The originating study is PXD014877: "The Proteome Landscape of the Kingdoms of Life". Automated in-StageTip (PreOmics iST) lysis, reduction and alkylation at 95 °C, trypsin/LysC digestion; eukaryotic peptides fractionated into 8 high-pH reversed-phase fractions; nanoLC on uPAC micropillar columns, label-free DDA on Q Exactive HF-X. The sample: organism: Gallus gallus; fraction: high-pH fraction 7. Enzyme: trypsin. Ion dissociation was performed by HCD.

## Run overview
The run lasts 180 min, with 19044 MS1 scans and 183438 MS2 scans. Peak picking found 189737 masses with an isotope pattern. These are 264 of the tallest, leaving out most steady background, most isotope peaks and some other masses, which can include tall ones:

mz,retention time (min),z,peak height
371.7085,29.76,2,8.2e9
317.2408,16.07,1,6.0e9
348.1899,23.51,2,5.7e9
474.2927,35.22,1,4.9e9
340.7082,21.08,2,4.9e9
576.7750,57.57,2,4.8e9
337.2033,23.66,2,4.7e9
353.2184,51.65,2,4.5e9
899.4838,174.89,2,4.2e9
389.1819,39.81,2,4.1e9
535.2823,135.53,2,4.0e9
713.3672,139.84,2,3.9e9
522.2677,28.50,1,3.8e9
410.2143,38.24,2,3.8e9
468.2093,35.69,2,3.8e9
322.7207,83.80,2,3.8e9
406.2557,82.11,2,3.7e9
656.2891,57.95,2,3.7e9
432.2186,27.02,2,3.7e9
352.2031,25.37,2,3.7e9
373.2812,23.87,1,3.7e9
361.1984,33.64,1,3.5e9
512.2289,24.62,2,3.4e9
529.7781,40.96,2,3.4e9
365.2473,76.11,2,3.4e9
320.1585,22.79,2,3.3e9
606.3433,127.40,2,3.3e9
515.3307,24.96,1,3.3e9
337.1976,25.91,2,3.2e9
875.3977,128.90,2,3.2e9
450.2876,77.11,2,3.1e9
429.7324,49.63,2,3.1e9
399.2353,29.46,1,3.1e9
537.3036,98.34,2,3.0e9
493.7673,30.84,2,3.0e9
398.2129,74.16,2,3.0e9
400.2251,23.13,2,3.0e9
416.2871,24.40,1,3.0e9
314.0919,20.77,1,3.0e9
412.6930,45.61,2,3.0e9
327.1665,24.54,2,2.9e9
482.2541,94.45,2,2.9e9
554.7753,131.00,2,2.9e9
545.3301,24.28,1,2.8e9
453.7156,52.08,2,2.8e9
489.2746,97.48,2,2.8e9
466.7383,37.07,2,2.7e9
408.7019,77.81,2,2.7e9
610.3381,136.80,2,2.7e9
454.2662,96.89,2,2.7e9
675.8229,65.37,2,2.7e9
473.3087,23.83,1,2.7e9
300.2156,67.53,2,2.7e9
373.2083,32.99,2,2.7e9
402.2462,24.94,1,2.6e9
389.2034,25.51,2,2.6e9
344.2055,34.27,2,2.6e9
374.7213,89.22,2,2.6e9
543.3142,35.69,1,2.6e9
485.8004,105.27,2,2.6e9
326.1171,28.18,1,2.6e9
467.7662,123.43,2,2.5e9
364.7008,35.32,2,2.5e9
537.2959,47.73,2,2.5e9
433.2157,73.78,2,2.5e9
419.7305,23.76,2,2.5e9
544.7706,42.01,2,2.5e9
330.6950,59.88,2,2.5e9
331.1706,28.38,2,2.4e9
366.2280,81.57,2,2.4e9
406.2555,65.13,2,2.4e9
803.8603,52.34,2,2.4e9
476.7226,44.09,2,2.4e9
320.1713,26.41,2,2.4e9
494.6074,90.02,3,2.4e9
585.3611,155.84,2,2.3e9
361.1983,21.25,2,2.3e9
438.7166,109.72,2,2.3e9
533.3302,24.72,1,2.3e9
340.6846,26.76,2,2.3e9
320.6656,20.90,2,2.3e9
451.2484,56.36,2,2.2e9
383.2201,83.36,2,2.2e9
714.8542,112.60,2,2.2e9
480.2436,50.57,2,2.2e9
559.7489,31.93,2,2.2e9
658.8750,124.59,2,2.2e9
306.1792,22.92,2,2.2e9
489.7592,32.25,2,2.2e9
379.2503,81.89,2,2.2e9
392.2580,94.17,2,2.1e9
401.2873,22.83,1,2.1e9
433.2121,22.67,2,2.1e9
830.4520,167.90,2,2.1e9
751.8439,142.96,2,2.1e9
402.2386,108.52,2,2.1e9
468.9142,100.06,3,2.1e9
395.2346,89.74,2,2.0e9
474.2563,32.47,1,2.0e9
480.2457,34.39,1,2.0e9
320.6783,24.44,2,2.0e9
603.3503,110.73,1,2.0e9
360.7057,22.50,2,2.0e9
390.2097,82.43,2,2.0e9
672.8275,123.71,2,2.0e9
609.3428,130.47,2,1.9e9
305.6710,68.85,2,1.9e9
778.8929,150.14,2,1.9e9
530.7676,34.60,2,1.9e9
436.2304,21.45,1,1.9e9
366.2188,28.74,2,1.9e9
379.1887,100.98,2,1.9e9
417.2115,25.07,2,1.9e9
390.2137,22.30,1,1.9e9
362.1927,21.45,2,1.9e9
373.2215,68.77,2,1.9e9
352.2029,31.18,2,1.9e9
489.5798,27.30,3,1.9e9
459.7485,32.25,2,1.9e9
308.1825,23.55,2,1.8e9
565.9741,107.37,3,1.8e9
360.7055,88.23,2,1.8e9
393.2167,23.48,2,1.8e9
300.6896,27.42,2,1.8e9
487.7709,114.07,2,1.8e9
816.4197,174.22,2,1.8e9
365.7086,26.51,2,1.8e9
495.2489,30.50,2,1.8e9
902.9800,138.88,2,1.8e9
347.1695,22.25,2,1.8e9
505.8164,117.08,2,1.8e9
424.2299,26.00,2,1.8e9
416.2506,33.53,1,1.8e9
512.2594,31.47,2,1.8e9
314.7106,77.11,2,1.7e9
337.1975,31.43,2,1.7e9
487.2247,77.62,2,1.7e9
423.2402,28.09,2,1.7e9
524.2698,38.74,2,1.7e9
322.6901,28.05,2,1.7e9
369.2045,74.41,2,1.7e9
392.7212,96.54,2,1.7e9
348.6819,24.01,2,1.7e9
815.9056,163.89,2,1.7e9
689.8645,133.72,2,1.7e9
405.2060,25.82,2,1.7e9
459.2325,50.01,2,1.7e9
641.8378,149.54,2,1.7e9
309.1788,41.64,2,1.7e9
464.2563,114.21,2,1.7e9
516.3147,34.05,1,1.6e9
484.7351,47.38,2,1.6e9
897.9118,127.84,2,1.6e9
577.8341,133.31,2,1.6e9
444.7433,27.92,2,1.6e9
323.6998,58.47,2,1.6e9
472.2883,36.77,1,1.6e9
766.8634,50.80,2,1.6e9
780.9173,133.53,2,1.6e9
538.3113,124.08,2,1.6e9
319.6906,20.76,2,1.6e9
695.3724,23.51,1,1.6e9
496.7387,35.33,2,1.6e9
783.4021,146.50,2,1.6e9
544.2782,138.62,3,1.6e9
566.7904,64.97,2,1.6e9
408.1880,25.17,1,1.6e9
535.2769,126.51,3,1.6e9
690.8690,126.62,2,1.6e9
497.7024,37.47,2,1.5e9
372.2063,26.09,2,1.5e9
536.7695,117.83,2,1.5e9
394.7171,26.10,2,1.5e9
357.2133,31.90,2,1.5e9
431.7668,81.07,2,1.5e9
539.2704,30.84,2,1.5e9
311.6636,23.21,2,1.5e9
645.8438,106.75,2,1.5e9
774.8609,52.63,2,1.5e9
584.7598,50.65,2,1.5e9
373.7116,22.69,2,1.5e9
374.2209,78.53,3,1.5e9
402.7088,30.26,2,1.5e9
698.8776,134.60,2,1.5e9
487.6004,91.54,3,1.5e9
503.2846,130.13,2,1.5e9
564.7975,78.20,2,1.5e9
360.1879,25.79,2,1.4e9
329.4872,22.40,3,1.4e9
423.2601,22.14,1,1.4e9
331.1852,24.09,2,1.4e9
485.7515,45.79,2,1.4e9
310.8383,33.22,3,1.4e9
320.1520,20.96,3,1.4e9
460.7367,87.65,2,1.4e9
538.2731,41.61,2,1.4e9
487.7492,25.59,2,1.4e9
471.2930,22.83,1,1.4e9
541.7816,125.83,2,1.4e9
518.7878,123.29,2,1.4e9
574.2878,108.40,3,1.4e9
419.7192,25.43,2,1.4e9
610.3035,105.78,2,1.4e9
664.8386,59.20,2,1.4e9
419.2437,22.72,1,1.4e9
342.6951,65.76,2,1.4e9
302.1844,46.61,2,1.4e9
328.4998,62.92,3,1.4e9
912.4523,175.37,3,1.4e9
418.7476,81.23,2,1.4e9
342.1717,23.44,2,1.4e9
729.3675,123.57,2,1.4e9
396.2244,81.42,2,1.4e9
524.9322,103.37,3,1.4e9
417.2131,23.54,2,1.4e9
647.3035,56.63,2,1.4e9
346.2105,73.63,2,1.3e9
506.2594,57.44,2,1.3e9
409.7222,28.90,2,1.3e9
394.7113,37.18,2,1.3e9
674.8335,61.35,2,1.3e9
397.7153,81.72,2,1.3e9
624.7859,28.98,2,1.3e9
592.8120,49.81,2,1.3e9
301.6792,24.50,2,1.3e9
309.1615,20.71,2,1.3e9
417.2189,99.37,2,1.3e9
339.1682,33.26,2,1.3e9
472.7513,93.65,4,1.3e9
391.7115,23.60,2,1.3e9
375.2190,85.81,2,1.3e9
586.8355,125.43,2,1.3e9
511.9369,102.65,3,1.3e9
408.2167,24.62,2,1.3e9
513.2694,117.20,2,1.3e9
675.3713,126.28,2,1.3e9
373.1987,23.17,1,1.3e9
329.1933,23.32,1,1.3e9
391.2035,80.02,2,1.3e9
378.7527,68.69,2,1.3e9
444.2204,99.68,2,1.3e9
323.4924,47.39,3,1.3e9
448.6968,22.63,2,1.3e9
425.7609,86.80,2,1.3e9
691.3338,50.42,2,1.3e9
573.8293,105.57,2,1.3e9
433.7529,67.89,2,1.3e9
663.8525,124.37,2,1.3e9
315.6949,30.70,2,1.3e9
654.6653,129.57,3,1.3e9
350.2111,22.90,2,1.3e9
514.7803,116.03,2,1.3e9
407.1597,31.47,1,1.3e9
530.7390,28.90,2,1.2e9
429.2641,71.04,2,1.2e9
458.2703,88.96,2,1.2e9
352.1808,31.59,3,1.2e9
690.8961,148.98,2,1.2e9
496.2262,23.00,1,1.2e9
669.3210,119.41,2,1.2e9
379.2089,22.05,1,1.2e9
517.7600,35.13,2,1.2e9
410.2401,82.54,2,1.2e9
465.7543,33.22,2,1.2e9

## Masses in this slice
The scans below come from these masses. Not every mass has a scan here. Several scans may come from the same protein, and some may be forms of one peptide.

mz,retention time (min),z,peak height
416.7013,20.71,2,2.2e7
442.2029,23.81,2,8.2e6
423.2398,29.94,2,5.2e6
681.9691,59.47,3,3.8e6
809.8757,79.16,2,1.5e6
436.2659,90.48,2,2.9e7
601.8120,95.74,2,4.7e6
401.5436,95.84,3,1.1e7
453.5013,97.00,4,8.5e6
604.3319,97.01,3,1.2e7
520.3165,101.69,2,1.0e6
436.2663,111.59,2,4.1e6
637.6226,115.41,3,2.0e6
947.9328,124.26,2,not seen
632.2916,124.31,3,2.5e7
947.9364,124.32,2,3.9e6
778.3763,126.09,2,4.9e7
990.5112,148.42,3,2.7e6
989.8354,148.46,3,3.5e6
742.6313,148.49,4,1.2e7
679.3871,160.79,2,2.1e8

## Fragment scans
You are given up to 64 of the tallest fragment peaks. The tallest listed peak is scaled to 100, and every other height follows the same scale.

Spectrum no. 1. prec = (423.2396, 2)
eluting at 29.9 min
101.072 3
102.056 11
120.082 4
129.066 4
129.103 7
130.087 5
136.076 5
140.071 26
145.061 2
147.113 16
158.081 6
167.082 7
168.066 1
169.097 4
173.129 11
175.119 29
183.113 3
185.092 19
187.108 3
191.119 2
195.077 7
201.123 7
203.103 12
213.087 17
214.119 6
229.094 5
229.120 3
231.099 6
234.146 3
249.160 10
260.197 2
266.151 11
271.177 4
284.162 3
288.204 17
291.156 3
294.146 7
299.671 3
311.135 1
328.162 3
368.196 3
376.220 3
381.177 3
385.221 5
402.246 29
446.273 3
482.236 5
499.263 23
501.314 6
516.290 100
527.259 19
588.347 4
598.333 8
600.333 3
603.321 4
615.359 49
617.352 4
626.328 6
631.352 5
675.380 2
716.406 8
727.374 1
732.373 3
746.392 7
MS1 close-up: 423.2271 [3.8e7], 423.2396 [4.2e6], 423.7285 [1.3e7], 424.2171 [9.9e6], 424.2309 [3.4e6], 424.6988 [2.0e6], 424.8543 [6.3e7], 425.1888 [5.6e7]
Call: VEQIAASK
Match probability: 0.70
Other contenders: VMNVLNR 0.15; something else 0.15
More than one peptide fits the precursor and some of the fragments.
Assigned peaks, assuming the first:
ion	m/z
y(1)	147.113
y(2)	234.146
y(4)	376.220
y(6)	617.352
y(7)	746.392
b(2)	229.120
y(1)-H2O	129.103
y(1)-NH3	130.087
y(6)-NH3	600.333
a(2)	201.123
imm(Q)	101.072
imm(E)	102.056

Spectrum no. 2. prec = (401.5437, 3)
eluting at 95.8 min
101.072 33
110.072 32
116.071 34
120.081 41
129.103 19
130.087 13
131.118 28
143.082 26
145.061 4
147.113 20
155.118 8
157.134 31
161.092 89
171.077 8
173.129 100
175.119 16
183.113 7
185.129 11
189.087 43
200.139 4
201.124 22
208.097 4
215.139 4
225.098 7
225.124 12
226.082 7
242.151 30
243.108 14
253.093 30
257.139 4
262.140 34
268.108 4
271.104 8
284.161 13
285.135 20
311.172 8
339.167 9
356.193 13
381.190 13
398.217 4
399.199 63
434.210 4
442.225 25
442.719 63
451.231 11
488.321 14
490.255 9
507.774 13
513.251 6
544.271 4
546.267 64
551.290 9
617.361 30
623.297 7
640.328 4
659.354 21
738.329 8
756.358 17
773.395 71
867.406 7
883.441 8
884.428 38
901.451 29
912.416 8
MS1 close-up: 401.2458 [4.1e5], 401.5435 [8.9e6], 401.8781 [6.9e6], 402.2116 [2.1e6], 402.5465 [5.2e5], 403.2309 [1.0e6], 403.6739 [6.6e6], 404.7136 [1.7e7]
Call: TSLQNLFHDK
Match probability: 0.99
Other contenders: none in contention
Assigned peaks:
ion	m/z
y(1)	147.113
y(2)	262.140
y(3)	399.199
y(4)	546.267
y(5)	659.354
y(6)	773.395
y(7)	901.451
y(7)++	451.231
y(8)++	507.774
y(9)++	551.290
b(2)	189.087
b(5)	544.271
y(1)-H2O	129.103
y(1)-NH3	130.087
y(3)-H2O	381.190
y(7)-H2O	883.441
y(7)-NH3	884.428
y(7)-H2O++	442.225
y(7)-NH3++	442.719
b(2)-H2O	171.077
b(3)-H2O	284.161
b(6)-NH3	640.328
a(2)	161.092
SL-CO internal	173.129
SL-H2O internal	183.113
SL internal	201.124
HD-CO internal	225.098
LQ internal	242.151
QN internal	243.108
HD internal	253.093
FH-CO internal	257.139
FH internal	285.135
LQN internal	356.193
LFH internal	398.217
imm(Q)	101.072
imm(H)	110.072
imm(F)	120.081

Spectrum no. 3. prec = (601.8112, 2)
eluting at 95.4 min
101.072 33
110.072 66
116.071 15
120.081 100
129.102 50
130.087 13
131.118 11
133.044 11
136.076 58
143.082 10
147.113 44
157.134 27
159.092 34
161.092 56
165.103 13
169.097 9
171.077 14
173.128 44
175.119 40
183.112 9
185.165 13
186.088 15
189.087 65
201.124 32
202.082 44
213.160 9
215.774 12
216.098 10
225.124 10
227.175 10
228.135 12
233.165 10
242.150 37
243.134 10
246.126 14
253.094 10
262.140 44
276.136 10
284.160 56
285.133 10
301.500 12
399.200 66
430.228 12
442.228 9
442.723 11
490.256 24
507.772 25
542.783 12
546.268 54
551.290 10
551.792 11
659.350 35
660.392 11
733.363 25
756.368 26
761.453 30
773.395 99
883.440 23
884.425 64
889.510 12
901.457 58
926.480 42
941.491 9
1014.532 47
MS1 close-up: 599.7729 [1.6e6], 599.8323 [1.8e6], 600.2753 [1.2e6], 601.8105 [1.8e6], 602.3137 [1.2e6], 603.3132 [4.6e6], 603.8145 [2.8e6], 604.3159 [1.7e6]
Same neutral mass as scan 2, in a different charge state and at about the same time. Recurring here: that scan's y(2), y(3), y(4), y(5), y(6), y(7), y(8)++ and y(9)++.
Call: TSLQNLFHDK
Match probability: 0.99
Other contenders: none in contention
Assigned peaks:
ion	m/z
y(1)	147.113
y(2)	262.140
y(3)	399.200
y(4)	546.268
y(5)	659.350
y(6)	773.395
y(7)	901.457
y(8)	1014.532
y(8)++	507.772
y(9)++	551.290
b(2)	189.087
b(4)	430.228
b(8)	941.491
y(1)-H2O	129.102
y(1)-NH3	130.087
y(6)-NH3	756.368
y(7)-H2O	883.440
y(7)-NH3	884.425
y(7)-H2O++	442.228
y(7)-NH3++	442.723
b(2)-H2O	171.077
b(3)-H2O	284.160
a(2)	161.092
SL-CO internal	173.128
SL-H2O internal	183.112
SL internal	201.124
NL internal	228.135
LQ internal	242.150
HD internal	253.094
FH internal	285.133
imm(Q)	101.072
imm(H)	110.072
imm(F)	120.081
y(9)++ iso1	551.792

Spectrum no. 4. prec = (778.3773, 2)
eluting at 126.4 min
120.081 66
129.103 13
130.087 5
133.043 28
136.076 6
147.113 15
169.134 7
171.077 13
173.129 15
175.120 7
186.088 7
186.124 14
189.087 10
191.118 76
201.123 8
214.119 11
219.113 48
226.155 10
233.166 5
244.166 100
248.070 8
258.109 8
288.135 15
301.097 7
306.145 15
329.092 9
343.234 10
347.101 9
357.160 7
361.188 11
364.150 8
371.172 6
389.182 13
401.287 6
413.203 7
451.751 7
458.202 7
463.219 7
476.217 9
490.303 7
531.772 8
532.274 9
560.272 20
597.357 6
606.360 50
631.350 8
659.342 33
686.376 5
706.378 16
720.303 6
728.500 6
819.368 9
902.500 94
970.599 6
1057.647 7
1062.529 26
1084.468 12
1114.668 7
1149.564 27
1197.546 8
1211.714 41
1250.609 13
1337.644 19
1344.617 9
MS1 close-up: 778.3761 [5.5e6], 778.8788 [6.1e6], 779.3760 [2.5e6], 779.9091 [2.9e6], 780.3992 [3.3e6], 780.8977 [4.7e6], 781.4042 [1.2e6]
Call: AFSTSC[Carbamidomethyl]PVSEFVPK
Match probability: 0.99
Other contenders: none in contention
Assigned peaks:
ion	m/z
y(1)	147.113
y(2)	244.166
y(3)	343.234
y(4)	490.303
y(6)	706.378
y(8)	902.500
y(8)++	451.751
y(9)	1062.529
y(9)++	531.772
y(10)	1149.564
y(11)	1250.609
y(12)	1337.644
b(2)	219.113
b(3)	306.145
y(1)-H2O	129.103
y(1)-NH3	130.087
y(2)-H2O	226.155
b(3)-H2O	288.135
b(4)-H2O	389.182
b(5)-H2O	476.217
a(2)	191.118
ST-H2O internal	171.077
ST internal	189.087
SC[Carbamidomethyl] internal	248.070
C[Carbamidomethyl]PV internal	357.160
SEF internal	364.150
PVSE internal	413.203
VSEF internal	463.219
PVSEF internal	560.272
PVSEFV internal	659.342
imm(F)	120.081
imm(C(cam))	133.043
y(9)++ iso1	532.274

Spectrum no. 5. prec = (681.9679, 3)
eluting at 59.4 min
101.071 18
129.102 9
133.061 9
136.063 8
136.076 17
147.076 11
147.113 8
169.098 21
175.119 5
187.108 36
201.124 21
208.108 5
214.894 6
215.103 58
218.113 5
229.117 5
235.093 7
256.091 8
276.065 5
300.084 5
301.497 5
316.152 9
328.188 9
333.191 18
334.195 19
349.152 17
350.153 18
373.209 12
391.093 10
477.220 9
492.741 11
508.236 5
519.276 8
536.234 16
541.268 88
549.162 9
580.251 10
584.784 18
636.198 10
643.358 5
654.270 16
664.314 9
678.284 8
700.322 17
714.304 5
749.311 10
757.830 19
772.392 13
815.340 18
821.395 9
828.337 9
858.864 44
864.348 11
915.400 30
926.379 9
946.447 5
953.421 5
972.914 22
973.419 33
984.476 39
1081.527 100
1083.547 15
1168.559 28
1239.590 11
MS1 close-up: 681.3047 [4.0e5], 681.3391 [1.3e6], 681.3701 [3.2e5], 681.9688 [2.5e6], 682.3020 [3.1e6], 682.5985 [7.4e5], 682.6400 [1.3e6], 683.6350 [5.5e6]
Call: VDLSDDC[Carbamidomethyl]ASPPDENRPEK
Match probability: 0.99
Other contenders: none in contention
Assigned peaks:
ion	m/z
y(1)	147.113
y(3)	373.209
y(3)++	187.108
y(5)	643.358
y(6)	772.392
y(8)	984.476
y(8)++	492.741
y(9)	1081.527
y(9)++	541.268
y(10)	1168.559
y(10)++	584.784
y(11)	1239.590
y(12)++	700.322
y(13)++	757.830
y(14)++	815.340
y(15)++	858.864
y(16)++	915.400
y(17)++	972.914
b(2)	215.103
b(3)	328.188
y(1)-H2O	129.102
y(13)-NH3++	749.311
LS internal	201.124
DL internal	229.117
DC[Carbamidomethyl] internal	276.065
DLS internal	316.152
DDC[Carbamidomethyl] internal	391.093
y(17)++ iso1	973.419

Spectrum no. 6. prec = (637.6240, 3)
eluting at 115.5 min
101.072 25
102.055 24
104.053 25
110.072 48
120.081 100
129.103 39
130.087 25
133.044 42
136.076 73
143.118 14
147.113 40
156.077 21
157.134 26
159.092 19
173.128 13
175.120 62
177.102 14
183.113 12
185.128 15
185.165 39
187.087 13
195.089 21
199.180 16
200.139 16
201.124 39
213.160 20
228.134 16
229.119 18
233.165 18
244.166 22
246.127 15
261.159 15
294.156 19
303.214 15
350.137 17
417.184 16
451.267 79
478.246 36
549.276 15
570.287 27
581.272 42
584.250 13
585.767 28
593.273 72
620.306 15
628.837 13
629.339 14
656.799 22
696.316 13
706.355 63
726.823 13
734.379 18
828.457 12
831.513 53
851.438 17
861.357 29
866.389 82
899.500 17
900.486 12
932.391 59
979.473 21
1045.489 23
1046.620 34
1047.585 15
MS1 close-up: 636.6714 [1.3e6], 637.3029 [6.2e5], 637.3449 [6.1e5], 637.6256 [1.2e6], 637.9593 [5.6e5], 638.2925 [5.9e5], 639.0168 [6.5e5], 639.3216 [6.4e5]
Call: AM[Oxidation]EHVGGYALC[Carbamidomethyl]LDMTAR
Match probability: 0.99
Other contenders: none in contention
Assigned peaks:
ion	m/z
y(1)	175.120
y(4)	478.246
y(5)	593.273
y(6)	706.355
y(7)	866.389
y(8)	979.473
b(5)	584.250
b(8)	861.357
b(9)	932.391
b(10)	1045.489
HVG internal	294.156
imm(E)	102.055
imm(M)	104.053
imm(H)	110.072
imm(C(cam))	133.044
imm(Y)	136.076

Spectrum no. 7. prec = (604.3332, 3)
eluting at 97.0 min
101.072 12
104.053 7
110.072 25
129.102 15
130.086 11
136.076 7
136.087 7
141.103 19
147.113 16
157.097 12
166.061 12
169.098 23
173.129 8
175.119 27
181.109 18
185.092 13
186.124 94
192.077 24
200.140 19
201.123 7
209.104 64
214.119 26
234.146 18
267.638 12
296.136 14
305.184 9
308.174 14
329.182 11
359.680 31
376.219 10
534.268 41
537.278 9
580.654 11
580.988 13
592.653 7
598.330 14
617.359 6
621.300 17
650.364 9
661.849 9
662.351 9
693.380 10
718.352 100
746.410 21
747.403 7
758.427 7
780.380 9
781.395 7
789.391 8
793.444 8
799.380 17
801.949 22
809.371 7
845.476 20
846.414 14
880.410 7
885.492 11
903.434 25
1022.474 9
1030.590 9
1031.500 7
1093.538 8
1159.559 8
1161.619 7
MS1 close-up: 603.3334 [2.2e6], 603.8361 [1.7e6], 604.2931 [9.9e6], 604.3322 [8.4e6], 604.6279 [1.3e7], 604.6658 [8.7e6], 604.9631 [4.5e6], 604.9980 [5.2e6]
Call: AHSIQIMK[Carbamidomethyl]VEQIAASK
Match probability: 0.90
Other contenders: none in contention
Assigned peaks:
ion	m/z
y(1)	147.113
y(2)	234.146
y(3)	305.184
y(4)	376.219
y(6)	617.359
y(7)	746.410
y(8)	845.476
y(9)	1030.590
y(10)	1161.619
y(13)++	758.427
y(14)++	801.949
y(15)+++	580.654
b(2)	209.104
b(3)	296.136
b(5)	537.278
b(6)	650.364
b(7)	781.395
b(11)++	661.849
y(1)-H2O	129.102
y(1)-NH3	130.086
y(12)-NH3++	693.380
y(14)-NH3++	793.444
a(2)	181.109
p-H2O+++	598.330
SIQ internal	329.182
imm(Q)	101.072
imm(M)	104.053
imm(H)	110.072
y(15)+++ iso1	580.988
b(11)++ iso1	662.351

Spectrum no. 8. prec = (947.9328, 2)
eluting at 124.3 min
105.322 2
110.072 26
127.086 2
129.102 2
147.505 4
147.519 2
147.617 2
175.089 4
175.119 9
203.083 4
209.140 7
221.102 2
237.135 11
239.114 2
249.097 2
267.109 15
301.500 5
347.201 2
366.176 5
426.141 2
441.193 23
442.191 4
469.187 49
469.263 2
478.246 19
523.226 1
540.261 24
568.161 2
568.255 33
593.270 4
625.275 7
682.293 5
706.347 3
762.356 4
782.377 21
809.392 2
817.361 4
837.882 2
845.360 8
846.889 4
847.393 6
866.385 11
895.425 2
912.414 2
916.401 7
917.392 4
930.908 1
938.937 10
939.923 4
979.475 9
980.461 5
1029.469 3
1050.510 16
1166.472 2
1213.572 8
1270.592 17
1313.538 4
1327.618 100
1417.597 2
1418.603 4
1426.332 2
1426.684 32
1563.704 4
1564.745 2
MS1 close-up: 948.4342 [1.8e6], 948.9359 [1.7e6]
Against scan 6, the neutral mass is about 16.00 Da lighter. Shared peaks include scan 6's y(1), y(4), y(5), y(6), y(7) and y(8). Shifted by that mass: scan 6's b(5) to 568.255, b(8) to 845.360, b(9) to 916.401, b(10) to 1029.469.
Call: AMEHVGGYALC[Carbamidomethyl]LDMTAR
Match probability: 0.99
Other contenders: none in contention
Assigned peaks:
ion	m/z
y(1)	175.119
y(3)	347.201
y(4)	478.246
y(5)	593.270
y(6)	706.347
y(7)	866.385
y(8)	979.475
y(9)	1050.510
y(10)	1213.572
y(11)	1270.592
y(12)	1327.618
y(13)	1426.684
y(14)++	782.377
y(15)++	846.889
y(16)++	912.414
b(2)	203.083
b(4)	469.187
b(5)	568.255
b(6)	625.275
b(7)	682.293
b(8)	845.360
b(9)	916.401
b(10)	1029.469
b(13)	1417.597
y(15)-H2O++	837.882
a(2)	175.089
a(4)	441.193
a(5)	540.261
a(8)	817.361
p-H2O++	938.937
HV-CO internal	209.140
HV internal	237.135
EH-CO internal	239.114
EH-H2O internal	249.097
EH internal	267.109
EHV internal	366.176
imm(H)	110.072
y(15)++ iso1	847.393

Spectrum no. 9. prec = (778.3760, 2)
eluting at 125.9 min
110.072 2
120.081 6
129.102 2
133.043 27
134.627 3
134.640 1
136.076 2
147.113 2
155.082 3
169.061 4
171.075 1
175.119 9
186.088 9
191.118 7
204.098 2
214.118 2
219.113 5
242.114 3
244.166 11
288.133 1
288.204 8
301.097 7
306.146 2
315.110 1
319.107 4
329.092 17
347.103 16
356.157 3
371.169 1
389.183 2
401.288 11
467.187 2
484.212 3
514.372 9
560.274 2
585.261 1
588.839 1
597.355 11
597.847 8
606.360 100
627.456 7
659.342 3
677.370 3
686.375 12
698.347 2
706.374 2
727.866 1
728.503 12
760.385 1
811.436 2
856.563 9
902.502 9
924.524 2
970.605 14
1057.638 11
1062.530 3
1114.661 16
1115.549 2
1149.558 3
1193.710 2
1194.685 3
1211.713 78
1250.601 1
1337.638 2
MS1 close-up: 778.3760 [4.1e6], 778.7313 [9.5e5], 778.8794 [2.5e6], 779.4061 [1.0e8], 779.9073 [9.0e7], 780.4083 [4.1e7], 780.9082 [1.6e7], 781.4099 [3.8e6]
The same precursor as scan 4. Shared peaks include that scan's y(1), y(2), y(6), y(8), y(9), y(10), y(11) and y(12).
Call: AFSTSC[Carbamidomethyl]PVSEFVPK
Match probability: 0.90
Other contenders: none in contention
Assigned peaks:
ion	m/z
y(1)	147.113
y(2)	244.166
y(6)	706.374
y(8)	902.502
y(9)	1062.530
y(10)	1149.558
y(11)	1250.601
y(12)	1337.638
b(2)	219.113
b(3)	306.146
y(1)-H2O	129.102
b(3)-H2O	288.133
b(4)-H2O	389.183
a(2)	191.118
imm(F)	120.081
imm(C(cam))	133.043

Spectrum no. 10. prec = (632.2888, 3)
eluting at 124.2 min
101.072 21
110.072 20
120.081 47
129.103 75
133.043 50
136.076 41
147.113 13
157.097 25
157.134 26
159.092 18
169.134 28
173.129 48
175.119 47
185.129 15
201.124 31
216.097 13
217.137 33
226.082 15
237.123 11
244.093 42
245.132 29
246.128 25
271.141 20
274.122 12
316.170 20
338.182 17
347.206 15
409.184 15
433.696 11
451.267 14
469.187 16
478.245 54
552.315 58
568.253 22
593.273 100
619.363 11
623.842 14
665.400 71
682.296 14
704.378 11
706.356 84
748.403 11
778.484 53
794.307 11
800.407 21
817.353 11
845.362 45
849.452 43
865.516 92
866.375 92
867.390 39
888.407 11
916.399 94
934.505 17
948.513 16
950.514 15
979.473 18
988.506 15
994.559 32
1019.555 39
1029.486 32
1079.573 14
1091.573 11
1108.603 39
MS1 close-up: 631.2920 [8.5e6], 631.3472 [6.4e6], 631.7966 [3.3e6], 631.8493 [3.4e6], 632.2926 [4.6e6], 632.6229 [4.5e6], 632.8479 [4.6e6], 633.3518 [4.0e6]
Same neutral mass as scan 8, in a different charge state and at about the same time. The peaks in common include that scan's b(9), b(10), y(1), y(3), y(4), y(5), y(6) and y(8).
Call: AMEHVGGYALC[Carbamidomethyl]LDMTAR
Match probability: 0.99
Other contenders: none in contention
Assigned peaks:
ion	m/z
y(1)	175.119
y(3)	347.206
y(4)	478.245
y(5)	593.273
y(6)	706.356
y(7)++	433.696
y(8)	979.473
b(4)	469.187
b(5)	568.253
b(7)	682.296
b(8)	845.362
b(9)	916.399
b(10)	1029.486
a(9)	888.407
imm(H)	110.072
imm(C(cam))	133.043
imm(Y)	136.076

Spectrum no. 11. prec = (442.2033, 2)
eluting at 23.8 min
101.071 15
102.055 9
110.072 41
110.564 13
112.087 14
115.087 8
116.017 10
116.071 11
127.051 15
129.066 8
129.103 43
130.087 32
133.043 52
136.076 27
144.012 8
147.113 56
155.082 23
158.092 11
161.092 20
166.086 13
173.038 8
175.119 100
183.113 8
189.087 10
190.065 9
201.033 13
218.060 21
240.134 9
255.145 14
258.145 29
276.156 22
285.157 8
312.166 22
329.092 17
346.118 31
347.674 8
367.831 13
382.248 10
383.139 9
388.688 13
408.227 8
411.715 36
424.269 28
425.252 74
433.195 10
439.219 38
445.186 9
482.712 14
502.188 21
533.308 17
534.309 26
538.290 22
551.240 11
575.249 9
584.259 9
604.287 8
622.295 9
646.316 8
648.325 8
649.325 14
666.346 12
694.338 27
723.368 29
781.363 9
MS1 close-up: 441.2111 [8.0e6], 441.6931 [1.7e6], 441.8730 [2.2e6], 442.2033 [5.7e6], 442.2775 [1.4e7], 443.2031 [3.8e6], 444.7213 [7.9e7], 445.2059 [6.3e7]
Call: C[Carbamidomethyl]GQVYEK
Match probability: 0.99
Other contenders: none in contention
Assigned peaks:
ion	m/z
y(1)	147.113
y(2)	276.156
y(3)	439.219
y(4)	538.290
y(5)	666.346
y(6)	723.368
b(2)	218.060
b(3)	346.118
b(4)	445.186
y(1)-H2O	129.103
y(1)-NH3	130.087
y(2)-H2O	258.145
y(5)-NH3	649.325
b(3)-NH3	329.092
a(1)	133.043
a(2)	190.065
p-H2O++	433.195
GQV internal	285.157
imm(Q)	101.071
imm(E)	102.055
imm(Y)	136.076

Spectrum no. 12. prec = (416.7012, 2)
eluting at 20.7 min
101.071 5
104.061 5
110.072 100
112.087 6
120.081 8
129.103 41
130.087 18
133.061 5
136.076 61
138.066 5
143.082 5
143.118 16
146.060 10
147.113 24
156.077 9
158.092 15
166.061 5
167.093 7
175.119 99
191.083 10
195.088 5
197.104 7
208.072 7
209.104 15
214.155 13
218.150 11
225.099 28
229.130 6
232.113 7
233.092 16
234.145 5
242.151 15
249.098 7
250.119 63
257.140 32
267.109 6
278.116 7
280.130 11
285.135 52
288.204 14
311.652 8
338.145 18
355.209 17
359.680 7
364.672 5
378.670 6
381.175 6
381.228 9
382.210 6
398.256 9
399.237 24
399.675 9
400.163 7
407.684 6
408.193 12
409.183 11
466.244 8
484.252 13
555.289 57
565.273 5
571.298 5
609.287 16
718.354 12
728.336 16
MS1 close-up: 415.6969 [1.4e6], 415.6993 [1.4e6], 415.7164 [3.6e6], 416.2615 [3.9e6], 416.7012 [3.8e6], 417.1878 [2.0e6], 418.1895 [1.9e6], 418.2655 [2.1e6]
Call: NYAEHAK
Match probability: 0.99
Other contenders: none in contention
Assigned peaks:
ion	m/z
y(1)	147.113
y(2)	218.150
y(3)	355.209
y(4)	484.252
y(5)	555.289
y(6)	718.354
y(6)++	359.680
b(2)	278.116
y(1)-H2O	129.103
y(1)-NH3	130.087
y(4)-H2O	466.244
a(2)	250.119
p-NH3++	408.193
AEH internal	338.145
AEHA internal	409.183
imm(H)	110.072
imm(Y)	136.076

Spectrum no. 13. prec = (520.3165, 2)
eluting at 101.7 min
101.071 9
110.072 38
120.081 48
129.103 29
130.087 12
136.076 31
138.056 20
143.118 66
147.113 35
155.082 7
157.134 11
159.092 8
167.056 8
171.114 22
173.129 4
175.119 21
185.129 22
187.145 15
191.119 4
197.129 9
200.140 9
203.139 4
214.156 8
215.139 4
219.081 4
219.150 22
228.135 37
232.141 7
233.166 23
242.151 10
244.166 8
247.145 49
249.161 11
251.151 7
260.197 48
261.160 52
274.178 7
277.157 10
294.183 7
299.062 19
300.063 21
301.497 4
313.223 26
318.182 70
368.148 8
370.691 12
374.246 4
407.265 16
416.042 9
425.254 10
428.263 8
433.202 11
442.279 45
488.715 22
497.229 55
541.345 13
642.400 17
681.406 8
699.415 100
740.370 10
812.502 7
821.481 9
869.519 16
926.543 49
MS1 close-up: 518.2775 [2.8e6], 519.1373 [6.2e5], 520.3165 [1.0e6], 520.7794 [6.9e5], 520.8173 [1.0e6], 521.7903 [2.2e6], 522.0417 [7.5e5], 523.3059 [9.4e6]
Call: IGGIGTIPVGR
Match probability: 0.99
Other contenders: none in contention
Assigned peaks:
ion	m/z
y(1)	175.119
y(2)	232.141
y(4)	428.263
y(5)	541.345
y(6)	642.400
y(7)	699.415
y(8)	812.502
y(9)	869.519
y(10)	926.543
b(2)	171.114
b(3)	228.135
y(7)-H2O	681.406
a(2)	143.118
a(3)	200.140

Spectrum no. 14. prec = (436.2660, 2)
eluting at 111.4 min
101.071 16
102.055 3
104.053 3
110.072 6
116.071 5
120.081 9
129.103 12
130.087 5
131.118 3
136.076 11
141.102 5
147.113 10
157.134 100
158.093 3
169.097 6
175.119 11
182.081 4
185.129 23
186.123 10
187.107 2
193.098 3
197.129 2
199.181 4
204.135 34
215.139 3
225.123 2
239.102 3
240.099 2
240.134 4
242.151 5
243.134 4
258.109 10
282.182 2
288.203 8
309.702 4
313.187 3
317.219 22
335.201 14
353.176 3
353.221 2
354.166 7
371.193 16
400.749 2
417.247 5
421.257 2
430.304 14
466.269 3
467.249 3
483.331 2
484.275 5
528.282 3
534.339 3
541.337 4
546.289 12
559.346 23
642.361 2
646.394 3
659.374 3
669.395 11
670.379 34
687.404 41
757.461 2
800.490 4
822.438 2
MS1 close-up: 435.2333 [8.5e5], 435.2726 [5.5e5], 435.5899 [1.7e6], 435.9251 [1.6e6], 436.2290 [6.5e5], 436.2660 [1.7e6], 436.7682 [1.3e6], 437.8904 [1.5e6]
Call: ALQELLGK
Match probability: 0.45
Other contenders: ALQEILGK 0.45
Mass alone cannot separate the I and L versions.
Assigned peaks, assuming the first:
ion	m/z
y(1)	147.113
y(2)	204.135
y(3)	317.219
y(4)	430.304
y(5)	559.346
y(6)	687.404
y(7)	800.490
y(7)++	400.749
b(2)	185.129
b(3)	313.187
y(1)-H2O	129.103
y(1)-NH3	130.087
y(2)-H2O	186.123
y(2)-NH3	187.107
y(5)-H2O	541.337
y(6)-H2O	669.395
y(6)-NH3	670.379
y(6)-H2O++	335.201
a(2)	157.134
EL-CO internal	215.139
EL-H2O internal	225.123
QE-H2O internal	240.099
LQ internal	242.151
EL internal	243.134
QE internal	258.109
LQE internal	371.193
LQEL internal	484.275
imm(Q)	101.071
imm(E)	102.055

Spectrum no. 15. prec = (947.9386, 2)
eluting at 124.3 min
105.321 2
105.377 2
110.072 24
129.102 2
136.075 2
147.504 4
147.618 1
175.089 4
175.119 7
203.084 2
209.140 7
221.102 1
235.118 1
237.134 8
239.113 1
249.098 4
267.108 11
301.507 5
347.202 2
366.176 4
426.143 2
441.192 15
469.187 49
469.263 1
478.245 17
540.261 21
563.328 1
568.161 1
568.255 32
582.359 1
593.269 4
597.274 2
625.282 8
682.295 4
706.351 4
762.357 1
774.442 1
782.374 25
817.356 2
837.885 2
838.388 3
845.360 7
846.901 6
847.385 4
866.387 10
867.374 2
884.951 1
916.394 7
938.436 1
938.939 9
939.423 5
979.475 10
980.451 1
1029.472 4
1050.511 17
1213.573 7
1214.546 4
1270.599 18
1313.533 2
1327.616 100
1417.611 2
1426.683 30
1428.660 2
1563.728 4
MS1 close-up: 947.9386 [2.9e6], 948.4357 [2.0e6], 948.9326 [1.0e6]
The same precursor as scan 8 and at about the same time. Recurring here: scan 8's y(8), y(9), y(10), y(11), y(12), y(13), y(14)++ and y(15)++.
Call: AMEHVGGYALC[Carbamidomethyl]LDMTAR
Match probability: 0.99
Other contenders: none in contention
Assigned peaks:
ion	m/z
y(1)	175.119
y(3)	347.202
y(4)	478.245
y(5)	593.269
y(6)	706.351
y(7)	866.387
y(8)	979.475
y(9)	1050.511
y(10)	1213.573
y(11)	1270.599
y(12)	1327.616
y(13)	1426.683
y(14)	1563.728
y(14)++	782.374
y(15)++	846.901
b(2)	203.084
b(4)	469.187
b(5)	568.255
b(6)	625.282
b(7)	682.295
b(8)	845.360
b(9)	916.394
b(10)	1029.472
b(13)	1417.611
y(15)-H2O++	837.885
y(15)-NH3++	838.388
a(2)	175.089
a(4)	441.192
a(5)	540.261
p-H2O++	938.939
p-NH3++	939.423
HV-CO internal	209.140
HV internal	237.134
EH-CO internal	239.113
EH-H2O internal	249.098
EH internal	267.108
EHV internal	366.176
imm(H)	110.072
imm(Y)	136.075

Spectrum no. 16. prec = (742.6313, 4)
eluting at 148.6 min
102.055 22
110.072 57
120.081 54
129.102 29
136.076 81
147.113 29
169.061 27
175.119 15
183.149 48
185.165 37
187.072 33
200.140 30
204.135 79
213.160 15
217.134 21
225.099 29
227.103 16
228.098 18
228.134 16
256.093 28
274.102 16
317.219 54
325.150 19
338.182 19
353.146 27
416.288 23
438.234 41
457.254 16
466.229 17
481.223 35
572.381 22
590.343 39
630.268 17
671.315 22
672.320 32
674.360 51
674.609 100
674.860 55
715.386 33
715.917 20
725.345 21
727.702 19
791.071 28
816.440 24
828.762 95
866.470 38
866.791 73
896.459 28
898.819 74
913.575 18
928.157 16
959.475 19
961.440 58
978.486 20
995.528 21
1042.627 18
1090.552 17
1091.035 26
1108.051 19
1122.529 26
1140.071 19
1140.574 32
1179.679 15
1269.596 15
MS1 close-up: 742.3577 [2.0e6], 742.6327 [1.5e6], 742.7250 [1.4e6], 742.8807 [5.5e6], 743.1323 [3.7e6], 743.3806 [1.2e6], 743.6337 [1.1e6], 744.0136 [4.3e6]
Call: EGSPILRPYYC[Carbamidomethyl]SDLHHEVELGVVIGK
Match probability: 0.99
Other contenders: none in contention
Assigned peaks:
ion	m/z
y(1)	147.113
y(2)	204.135
y(3)	317.219
y(4)	416.288
y(6)	572.381
y(9)	913.575
y(10)	1042.627
y(11)	1179.679
y(11)++	590.343
y(15)++	816.440
y(16)++	896.459
y(19)++	1108.051
y(20)+++	791.071
y(21)+++	828.762
y(22)+++	866.470
y(23)+++	898.819
y(23)++++	674.360
b(2)	187.072
b(3)	274.102
y(1)-H2O	129.102
b(2)-H2O	169.061
b(3)-H2O	256.093
b(4)-H2O	353.146
b(5)-H2O	466.229
b(9)-H2O	995.528
a(1)	102.055
VI-CO internal	185.165
VI internal	213.160
imm(H)	110.072
imm(Y)	136.076
y(23)++++ iso1	674.609
y(23)++++ iso2	674.860

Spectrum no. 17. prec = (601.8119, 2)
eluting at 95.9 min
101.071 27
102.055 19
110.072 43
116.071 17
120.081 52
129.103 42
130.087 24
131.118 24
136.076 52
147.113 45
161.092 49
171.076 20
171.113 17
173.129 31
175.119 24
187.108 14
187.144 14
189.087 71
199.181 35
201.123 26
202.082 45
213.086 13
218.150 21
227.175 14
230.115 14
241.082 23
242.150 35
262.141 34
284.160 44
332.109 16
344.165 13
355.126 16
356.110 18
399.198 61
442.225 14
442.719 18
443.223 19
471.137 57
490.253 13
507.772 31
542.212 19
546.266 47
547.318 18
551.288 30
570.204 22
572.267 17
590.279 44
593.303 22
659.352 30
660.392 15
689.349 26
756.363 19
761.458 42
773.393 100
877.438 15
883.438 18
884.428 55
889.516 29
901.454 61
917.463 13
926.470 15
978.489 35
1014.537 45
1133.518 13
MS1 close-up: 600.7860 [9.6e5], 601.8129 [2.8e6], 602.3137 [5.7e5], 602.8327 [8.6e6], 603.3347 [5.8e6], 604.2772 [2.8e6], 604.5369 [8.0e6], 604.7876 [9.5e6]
Same neutral mass as scan 2, at another charge and at about the same time. Shared peaks include scan 2's y(2), y(3), y(4), y(5), y(6), y(7), y(8)++ and y(9)++.
Call: TSLQNLFHDK
Match probability: 0.99
Other contenders: none in contention
Assigned peaks:
ion	m/z
y(1)	147.113
y(2)	262.141
y(3)	399.198
y(4)	546.266
y(5)	659.352
y(6)	773.393
y(7)	901.454
y(8)	1014.537
y(8)++	507.772
y(9)++	551.288
b(2)	189.087
y(1)-H2O	129.103
y(1)-NH3	130.087
y(6)-NH3	756.363
y(7)-H2O	883.438
y(7)-NH3	884.428
y(7)-H2O++	442.225
y(7)-NH3++	442.719
b(2)-H2O	171.076
b(3)-H2O	284.160
a(2)	161.092
p-NH3++	593.303
SL-CO internal	173.129
SL internal	201.123
LQ internal	242.150
SLQN internal	443.223
imm(Q)	101.071
imm(H)	110.072
imm(F)	120.081

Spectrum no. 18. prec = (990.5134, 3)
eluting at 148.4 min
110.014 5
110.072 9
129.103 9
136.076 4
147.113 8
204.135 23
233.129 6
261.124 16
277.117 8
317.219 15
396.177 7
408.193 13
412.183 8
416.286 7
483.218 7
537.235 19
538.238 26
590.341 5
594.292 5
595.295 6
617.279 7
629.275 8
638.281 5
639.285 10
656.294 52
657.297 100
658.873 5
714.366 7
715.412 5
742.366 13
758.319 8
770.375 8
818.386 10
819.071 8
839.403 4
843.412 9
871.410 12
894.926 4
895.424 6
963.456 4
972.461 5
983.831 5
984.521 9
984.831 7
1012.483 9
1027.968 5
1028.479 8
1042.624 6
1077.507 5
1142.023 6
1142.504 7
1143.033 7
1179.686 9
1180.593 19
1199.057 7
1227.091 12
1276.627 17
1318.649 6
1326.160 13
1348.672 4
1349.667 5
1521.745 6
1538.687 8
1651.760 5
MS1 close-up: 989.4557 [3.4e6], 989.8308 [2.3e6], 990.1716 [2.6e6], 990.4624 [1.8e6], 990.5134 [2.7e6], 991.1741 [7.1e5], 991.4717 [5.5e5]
Call: EGSPILRPYYC[Carbamidomethyl]SDLHHEVELGVVIGK isolated at M+2
Match probability: 0.90
Other contenders: none in contention
Assigned peaks:
ion	m/z
y(1)	147.113
y(2)	204.135
y(3)	317.219
y(4)	416.286
y(10)	1042.624
y(11)	1179.686
y(11)++	590.341
y(12)++	658.873
y(13)++	715.412
b(13)	1538.687
b(14)	1651.760
b(15)++	894.926
b(16)++	963.456
b(17)++	1027.968
b(18)++	1077.507
b(19)++	1142.023
b(21)++	1227.091
b(22)++	1276.627
b(23)++	1326.160
y(1)-H2O	129.103
b(11)-H2O	1318.649
p-H2O+++	983.831
imm(H)	110.072
imm(Y)	136.076
b(15)++ iso1	895.424
b(17)++ iso1	1028.479

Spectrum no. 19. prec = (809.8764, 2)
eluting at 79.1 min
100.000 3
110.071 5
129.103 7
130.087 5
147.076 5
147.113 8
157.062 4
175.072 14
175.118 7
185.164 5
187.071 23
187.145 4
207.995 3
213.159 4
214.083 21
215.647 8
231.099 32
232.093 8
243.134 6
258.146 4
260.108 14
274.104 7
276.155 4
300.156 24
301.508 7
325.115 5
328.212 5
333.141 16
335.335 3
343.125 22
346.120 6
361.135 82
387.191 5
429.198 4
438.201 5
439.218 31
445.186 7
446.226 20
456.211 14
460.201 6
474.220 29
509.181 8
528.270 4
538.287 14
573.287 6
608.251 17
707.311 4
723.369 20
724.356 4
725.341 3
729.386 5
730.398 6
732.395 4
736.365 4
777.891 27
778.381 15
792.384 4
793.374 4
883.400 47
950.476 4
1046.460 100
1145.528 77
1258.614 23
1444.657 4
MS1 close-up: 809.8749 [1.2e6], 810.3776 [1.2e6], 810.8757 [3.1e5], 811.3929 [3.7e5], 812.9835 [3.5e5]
Against scan 11, this peptide measures about 735.35 Da heavier. Shared peaks include scan 11's y(1), y(2), y(3), y(4) and y(6).
Call: SSGEIVYC[Carbamidomethyl]GQVYEK
Match probability: 0.99
Other contenders: none in contention
Assigned peaks:
ion	m/z
y(1)	147.113
y(2)	276.155
y(3)	439.218
y(4)	538.287
y(6)	723.369
y(7)	883.400
y(8)	1046.460
y(9)	1145.528
y(10)	1258.614
b(2)	175.072
b(3)	232.093
b(4)	361.135
b(5)	474.220
b(6)	573.287
y(1)-H2O	129.103
y(1)-NH3	130.087
y(2)-H2O	258.146
b(2)-H2O	157.062
b(3)-H2O	214.083
b(4)-H2O	343.125
b(5)-H2O	456.211
a(2)	147.076
a(4)	333.141
a(5)	446.226
IV-CO internal	185.164
GE internal	187.071
IV internal	213.159
EI internal	243.134
SGE internal	274.104
GEI internal	300.156
C[Carbamidomethyl]GQ internal	346.120
SGEI internal	387.191
C[Carbamidomethyl]GQV internal	445.186
YC[Carbamidomethyl]GQ internal	509.181

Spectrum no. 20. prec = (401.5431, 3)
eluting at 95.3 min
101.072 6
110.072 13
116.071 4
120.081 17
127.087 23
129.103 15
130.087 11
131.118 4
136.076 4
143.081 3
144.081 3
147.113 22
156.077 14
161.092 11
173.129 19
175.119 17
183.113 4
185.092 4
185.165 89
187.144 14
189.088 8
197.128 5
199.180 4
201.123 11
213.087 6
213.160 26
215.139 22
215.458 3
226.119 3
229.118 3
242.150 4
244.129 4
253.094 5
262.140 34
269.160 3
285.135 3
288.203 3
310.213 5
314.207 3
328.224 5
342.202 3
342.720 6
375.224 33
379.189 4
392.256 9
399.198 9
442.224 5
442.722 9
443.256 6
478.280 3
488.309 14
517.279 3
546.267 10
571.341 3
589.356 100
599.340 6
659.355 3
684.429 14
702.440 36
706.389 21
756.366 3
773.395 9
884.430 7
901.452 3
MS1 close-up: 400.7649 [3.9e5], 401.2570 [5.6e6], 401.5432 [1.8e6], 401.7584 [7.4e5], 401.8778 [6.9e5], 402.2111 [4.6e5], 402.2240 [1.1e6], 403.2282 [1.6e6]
Same neutral mass as scan 3, at another charge and at about the same time. Recurring here: scan 3's b(2), y(1), y(2), y(3), y(4), y(5), y(6) and y(7).
Call: TSLQNLFHDK
Match probability: 0.99
Other contenders: none in contention
Assigned peaks:
ion	m/z
y(1)	147.113
y(2)	262.140
y(3)	399.198
y(4)	546.267
y(5)	659.355
y(6)	773.395
y(7)	901.452
b(2)	189.088
y(1)-H2O	129.103
y(1)-NH3	130.087
y(2)-H2O	244.129
y(6)-NH3	756.366
y(7)-NH3	884.430
y(7)-H2O++	442.224
y(7)-NH3++	442.722
a(2)	161.092
imm(Q)	101.072
imm(H)	110.072
imm(F)	120.081

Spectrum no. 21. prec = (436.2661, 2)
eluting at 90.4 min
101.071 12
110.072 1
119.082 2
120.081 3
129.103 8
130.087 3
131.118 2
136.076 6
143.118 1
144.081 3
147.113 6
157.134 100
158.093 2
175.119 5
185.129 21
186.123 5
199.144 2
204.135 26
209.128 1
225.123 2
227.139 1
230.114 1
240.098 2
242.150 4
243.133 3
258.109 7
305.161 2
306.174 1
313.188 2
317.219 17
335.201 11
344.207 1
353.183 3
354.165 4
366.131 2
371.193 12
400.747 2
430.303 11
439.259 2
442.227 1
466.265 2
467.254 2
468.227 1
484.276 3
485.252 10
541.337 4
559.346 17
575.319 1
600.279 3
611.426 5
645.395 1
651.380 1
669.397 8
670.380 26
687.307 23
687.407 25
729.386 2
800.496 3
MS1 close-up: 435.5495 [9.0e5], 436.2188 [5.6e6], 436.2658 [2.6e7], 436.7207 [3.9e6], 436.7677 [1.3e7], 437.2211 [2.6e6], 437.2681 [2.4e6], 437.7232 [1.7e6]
Call: ALQELLGK
Match probability: 0.45
Other contenders: ALQEILGK 0.45
Mass alone cannot separate the I and L versions.
Assigned peaks, assuming the first:
ion	m/z
y(1)	147.113
y(2)	204.135
y(3)	317.219
y(4)	430.303
y(5)	559.346
y(6)	687.407
y(6)++	344.207
y(7)	800.496
y(7)++	400.747
b(2)	185.129
b(3)	313.188
b(4)	442.227
y(1)-H2O	129.103
y(1)-NH3	130.087
y(2)-H2O	186.123
y(5)-H2O	541.337
y(6)-H2O	669.397
y(6)-NH3	670.380
y(6)-H2O++	335.201
a(2)	157.134
EL-H2O internal	225.123
QE-CO internal	230.114
QE-H2O internal	240.098
LQ internal	242.150
EL internal	243.133
QE internal	258.109
LQE-H2O internal	353.183
LQE internal	371.193
LQEL internal	484.276
imm(Q)	101.071

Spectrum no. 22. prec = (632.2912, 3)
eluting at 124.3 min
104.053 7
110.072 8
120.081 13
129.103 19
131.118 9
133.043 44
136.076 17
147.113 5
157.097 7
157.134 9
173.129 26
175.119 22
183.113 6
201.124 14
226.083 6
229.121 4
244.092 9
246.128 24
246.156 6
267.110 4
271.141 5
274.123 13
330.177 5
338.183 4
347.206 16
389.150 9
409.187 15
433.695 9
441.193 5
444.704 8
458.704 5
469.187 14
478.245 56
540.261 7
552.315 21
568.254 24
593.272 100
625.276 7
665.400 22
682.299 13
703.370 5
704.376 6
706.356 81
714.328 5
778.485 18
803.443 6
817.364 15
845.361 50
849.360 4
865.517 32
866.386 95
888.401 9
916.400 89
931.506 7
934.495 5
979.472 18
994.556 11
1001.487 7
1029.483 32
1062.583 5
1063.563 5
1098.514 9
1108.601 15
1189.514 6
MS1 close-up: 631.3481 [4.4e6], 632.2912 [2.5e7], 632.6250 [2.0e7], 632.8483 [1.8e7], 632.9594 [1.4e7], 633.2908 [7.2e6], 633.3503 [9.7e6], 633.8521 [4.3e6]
Same neutral mass as scan 8, at another charge and at about the same time. Recurring here: scan 8's b(10), y(1), y(3), y(4), y(5), y(6), y(7) and y(8).
Call: AMEHVGGYALC[Carbamidomethyl]LDMTAR
Match probability: 0.99
Other contenders: none in contention
Assigned peaks:
ion	m/z
y(1)	175.119
y(2)	246.156
y(3)	347.206
y(4)	478.245
y(5)	593.272
y(6)	706.356
y(7)	866.386
y(7)++	433.695
y(8)	979.472
b(4)	469.187
b(5)	568.254
b(6)	625.276
b(7)	682.299
b(8)	845.361
b(9)	916.400
b(9)++	458.704
b(10)	1029.483
b(11)	1189.514
y(3)-NH3	330.177
y(7)-NH3	849.360
a(4)	441.193
a(5)	540.261
a(8)	817.364
a(9)	888.401
a(10)	1001.487
VG-CO internal	129.103
VG internal	157.097
LD-CO internal	201.124
LD internal	229.121
LC[Carbamidomethyl]-CO internal	246.128
EH internal	267.110
LC[Carbamidomethyl] internal	274.123
C[Carbamidomethyl]LD internal	389.150
imm(M)	104.053
imm(H)	110.072
imm(C(cam))	133.043
imm(Y)	136.076

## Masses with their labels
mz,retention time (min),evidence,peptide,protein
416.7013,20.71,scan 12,NYAEHAK,FAHD1
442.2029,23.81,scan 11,C[Carbamidomethyl]GQVYEK,RPL18A
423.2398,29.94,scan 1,VEQIAASK (uncertain),"RPL18A, if the peptide is right"
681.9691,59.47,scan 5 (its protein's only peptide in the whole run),VDLSDDC[Carbamidomethyl]ASPPDENRPEK,RAB20 (rests on one peptide)
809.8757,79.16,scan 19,SSGEIVYC[Carbamidomethyl]GQVYEK,RPL18A
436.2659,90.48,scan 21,ALQELLGK (I or L uncertain),rps25 (or a close relative)
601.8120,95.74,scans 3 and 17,TSLQNLFHDK,USP48
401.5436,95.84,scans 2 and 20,TSLQNLFHDK,USP48
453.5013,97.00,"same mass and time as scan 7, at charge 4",AHSIQIMK[Carbamidomethyl]VEQIAASK,RPL18A
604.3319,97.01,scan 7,AHSIQIMK[Carbamidomethyl]VEQIAASK,RPL18A
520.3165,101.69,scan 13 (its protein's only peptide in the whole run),IGGIGTIPVGR,Elongation factor 1-alpha (A0A438CH61) (rests on one peptide)
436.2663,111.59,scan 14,ALQELLGK (I or L uncertain),rps25 (or a close relative)
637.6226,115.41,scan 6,AM[Oxidation]EHVGGYALC[Carbamidomethyl]LDMTAR,FAHD1
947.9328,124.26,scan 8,AMEHVGGYALC[Carbamidomethyl]LDMTAR,FAHD1
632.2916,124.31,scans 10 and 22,AMEHVGGYALC[Carbamidomethyl]LDMTAR,FAHD1
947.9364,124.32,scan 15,AMEHVGGYALC[Carbamidomethyl]LDMTAR,FAHD1
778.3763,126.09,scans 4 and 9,AFSTSC[Carbamidomethyl]PVSEFVPK,FAHD1
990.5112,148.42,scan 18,EGSPILRPYYC[Carbamidomethyl]SDLHHEVELGVVIGK isolated at M+2,FAHD1
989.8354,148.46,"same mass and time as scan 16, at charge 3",EGSPILRPYYC[Carbamidomethyl]SDLHHEVELGVVIGK,FAHD1
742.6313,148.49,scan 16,EGSPILRPYYC[Carbamidomethyl]SDLHHEVELGVVIGK,FAHD1
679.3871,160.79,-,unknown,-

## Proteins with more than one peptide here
- Scans 4, 6, 8, 9, 10, 12, 15, 16, 18 and 22: 4 peptides of Oxaloacetate tautomerase FAHD1, mitochondrial (FAHD1, F1NXZ7). These scans cover residues 23-29, 52-77, 87-103 and 121-134 of its 223 residues.
- Scans 7, 11 and 19: 3 peptides of 60S ribosomal protein L18a (RPL18A, F1NPD3). These scans cover residues 28-41 and 92-107 of its 147 residues. Scan 1 may belong here too.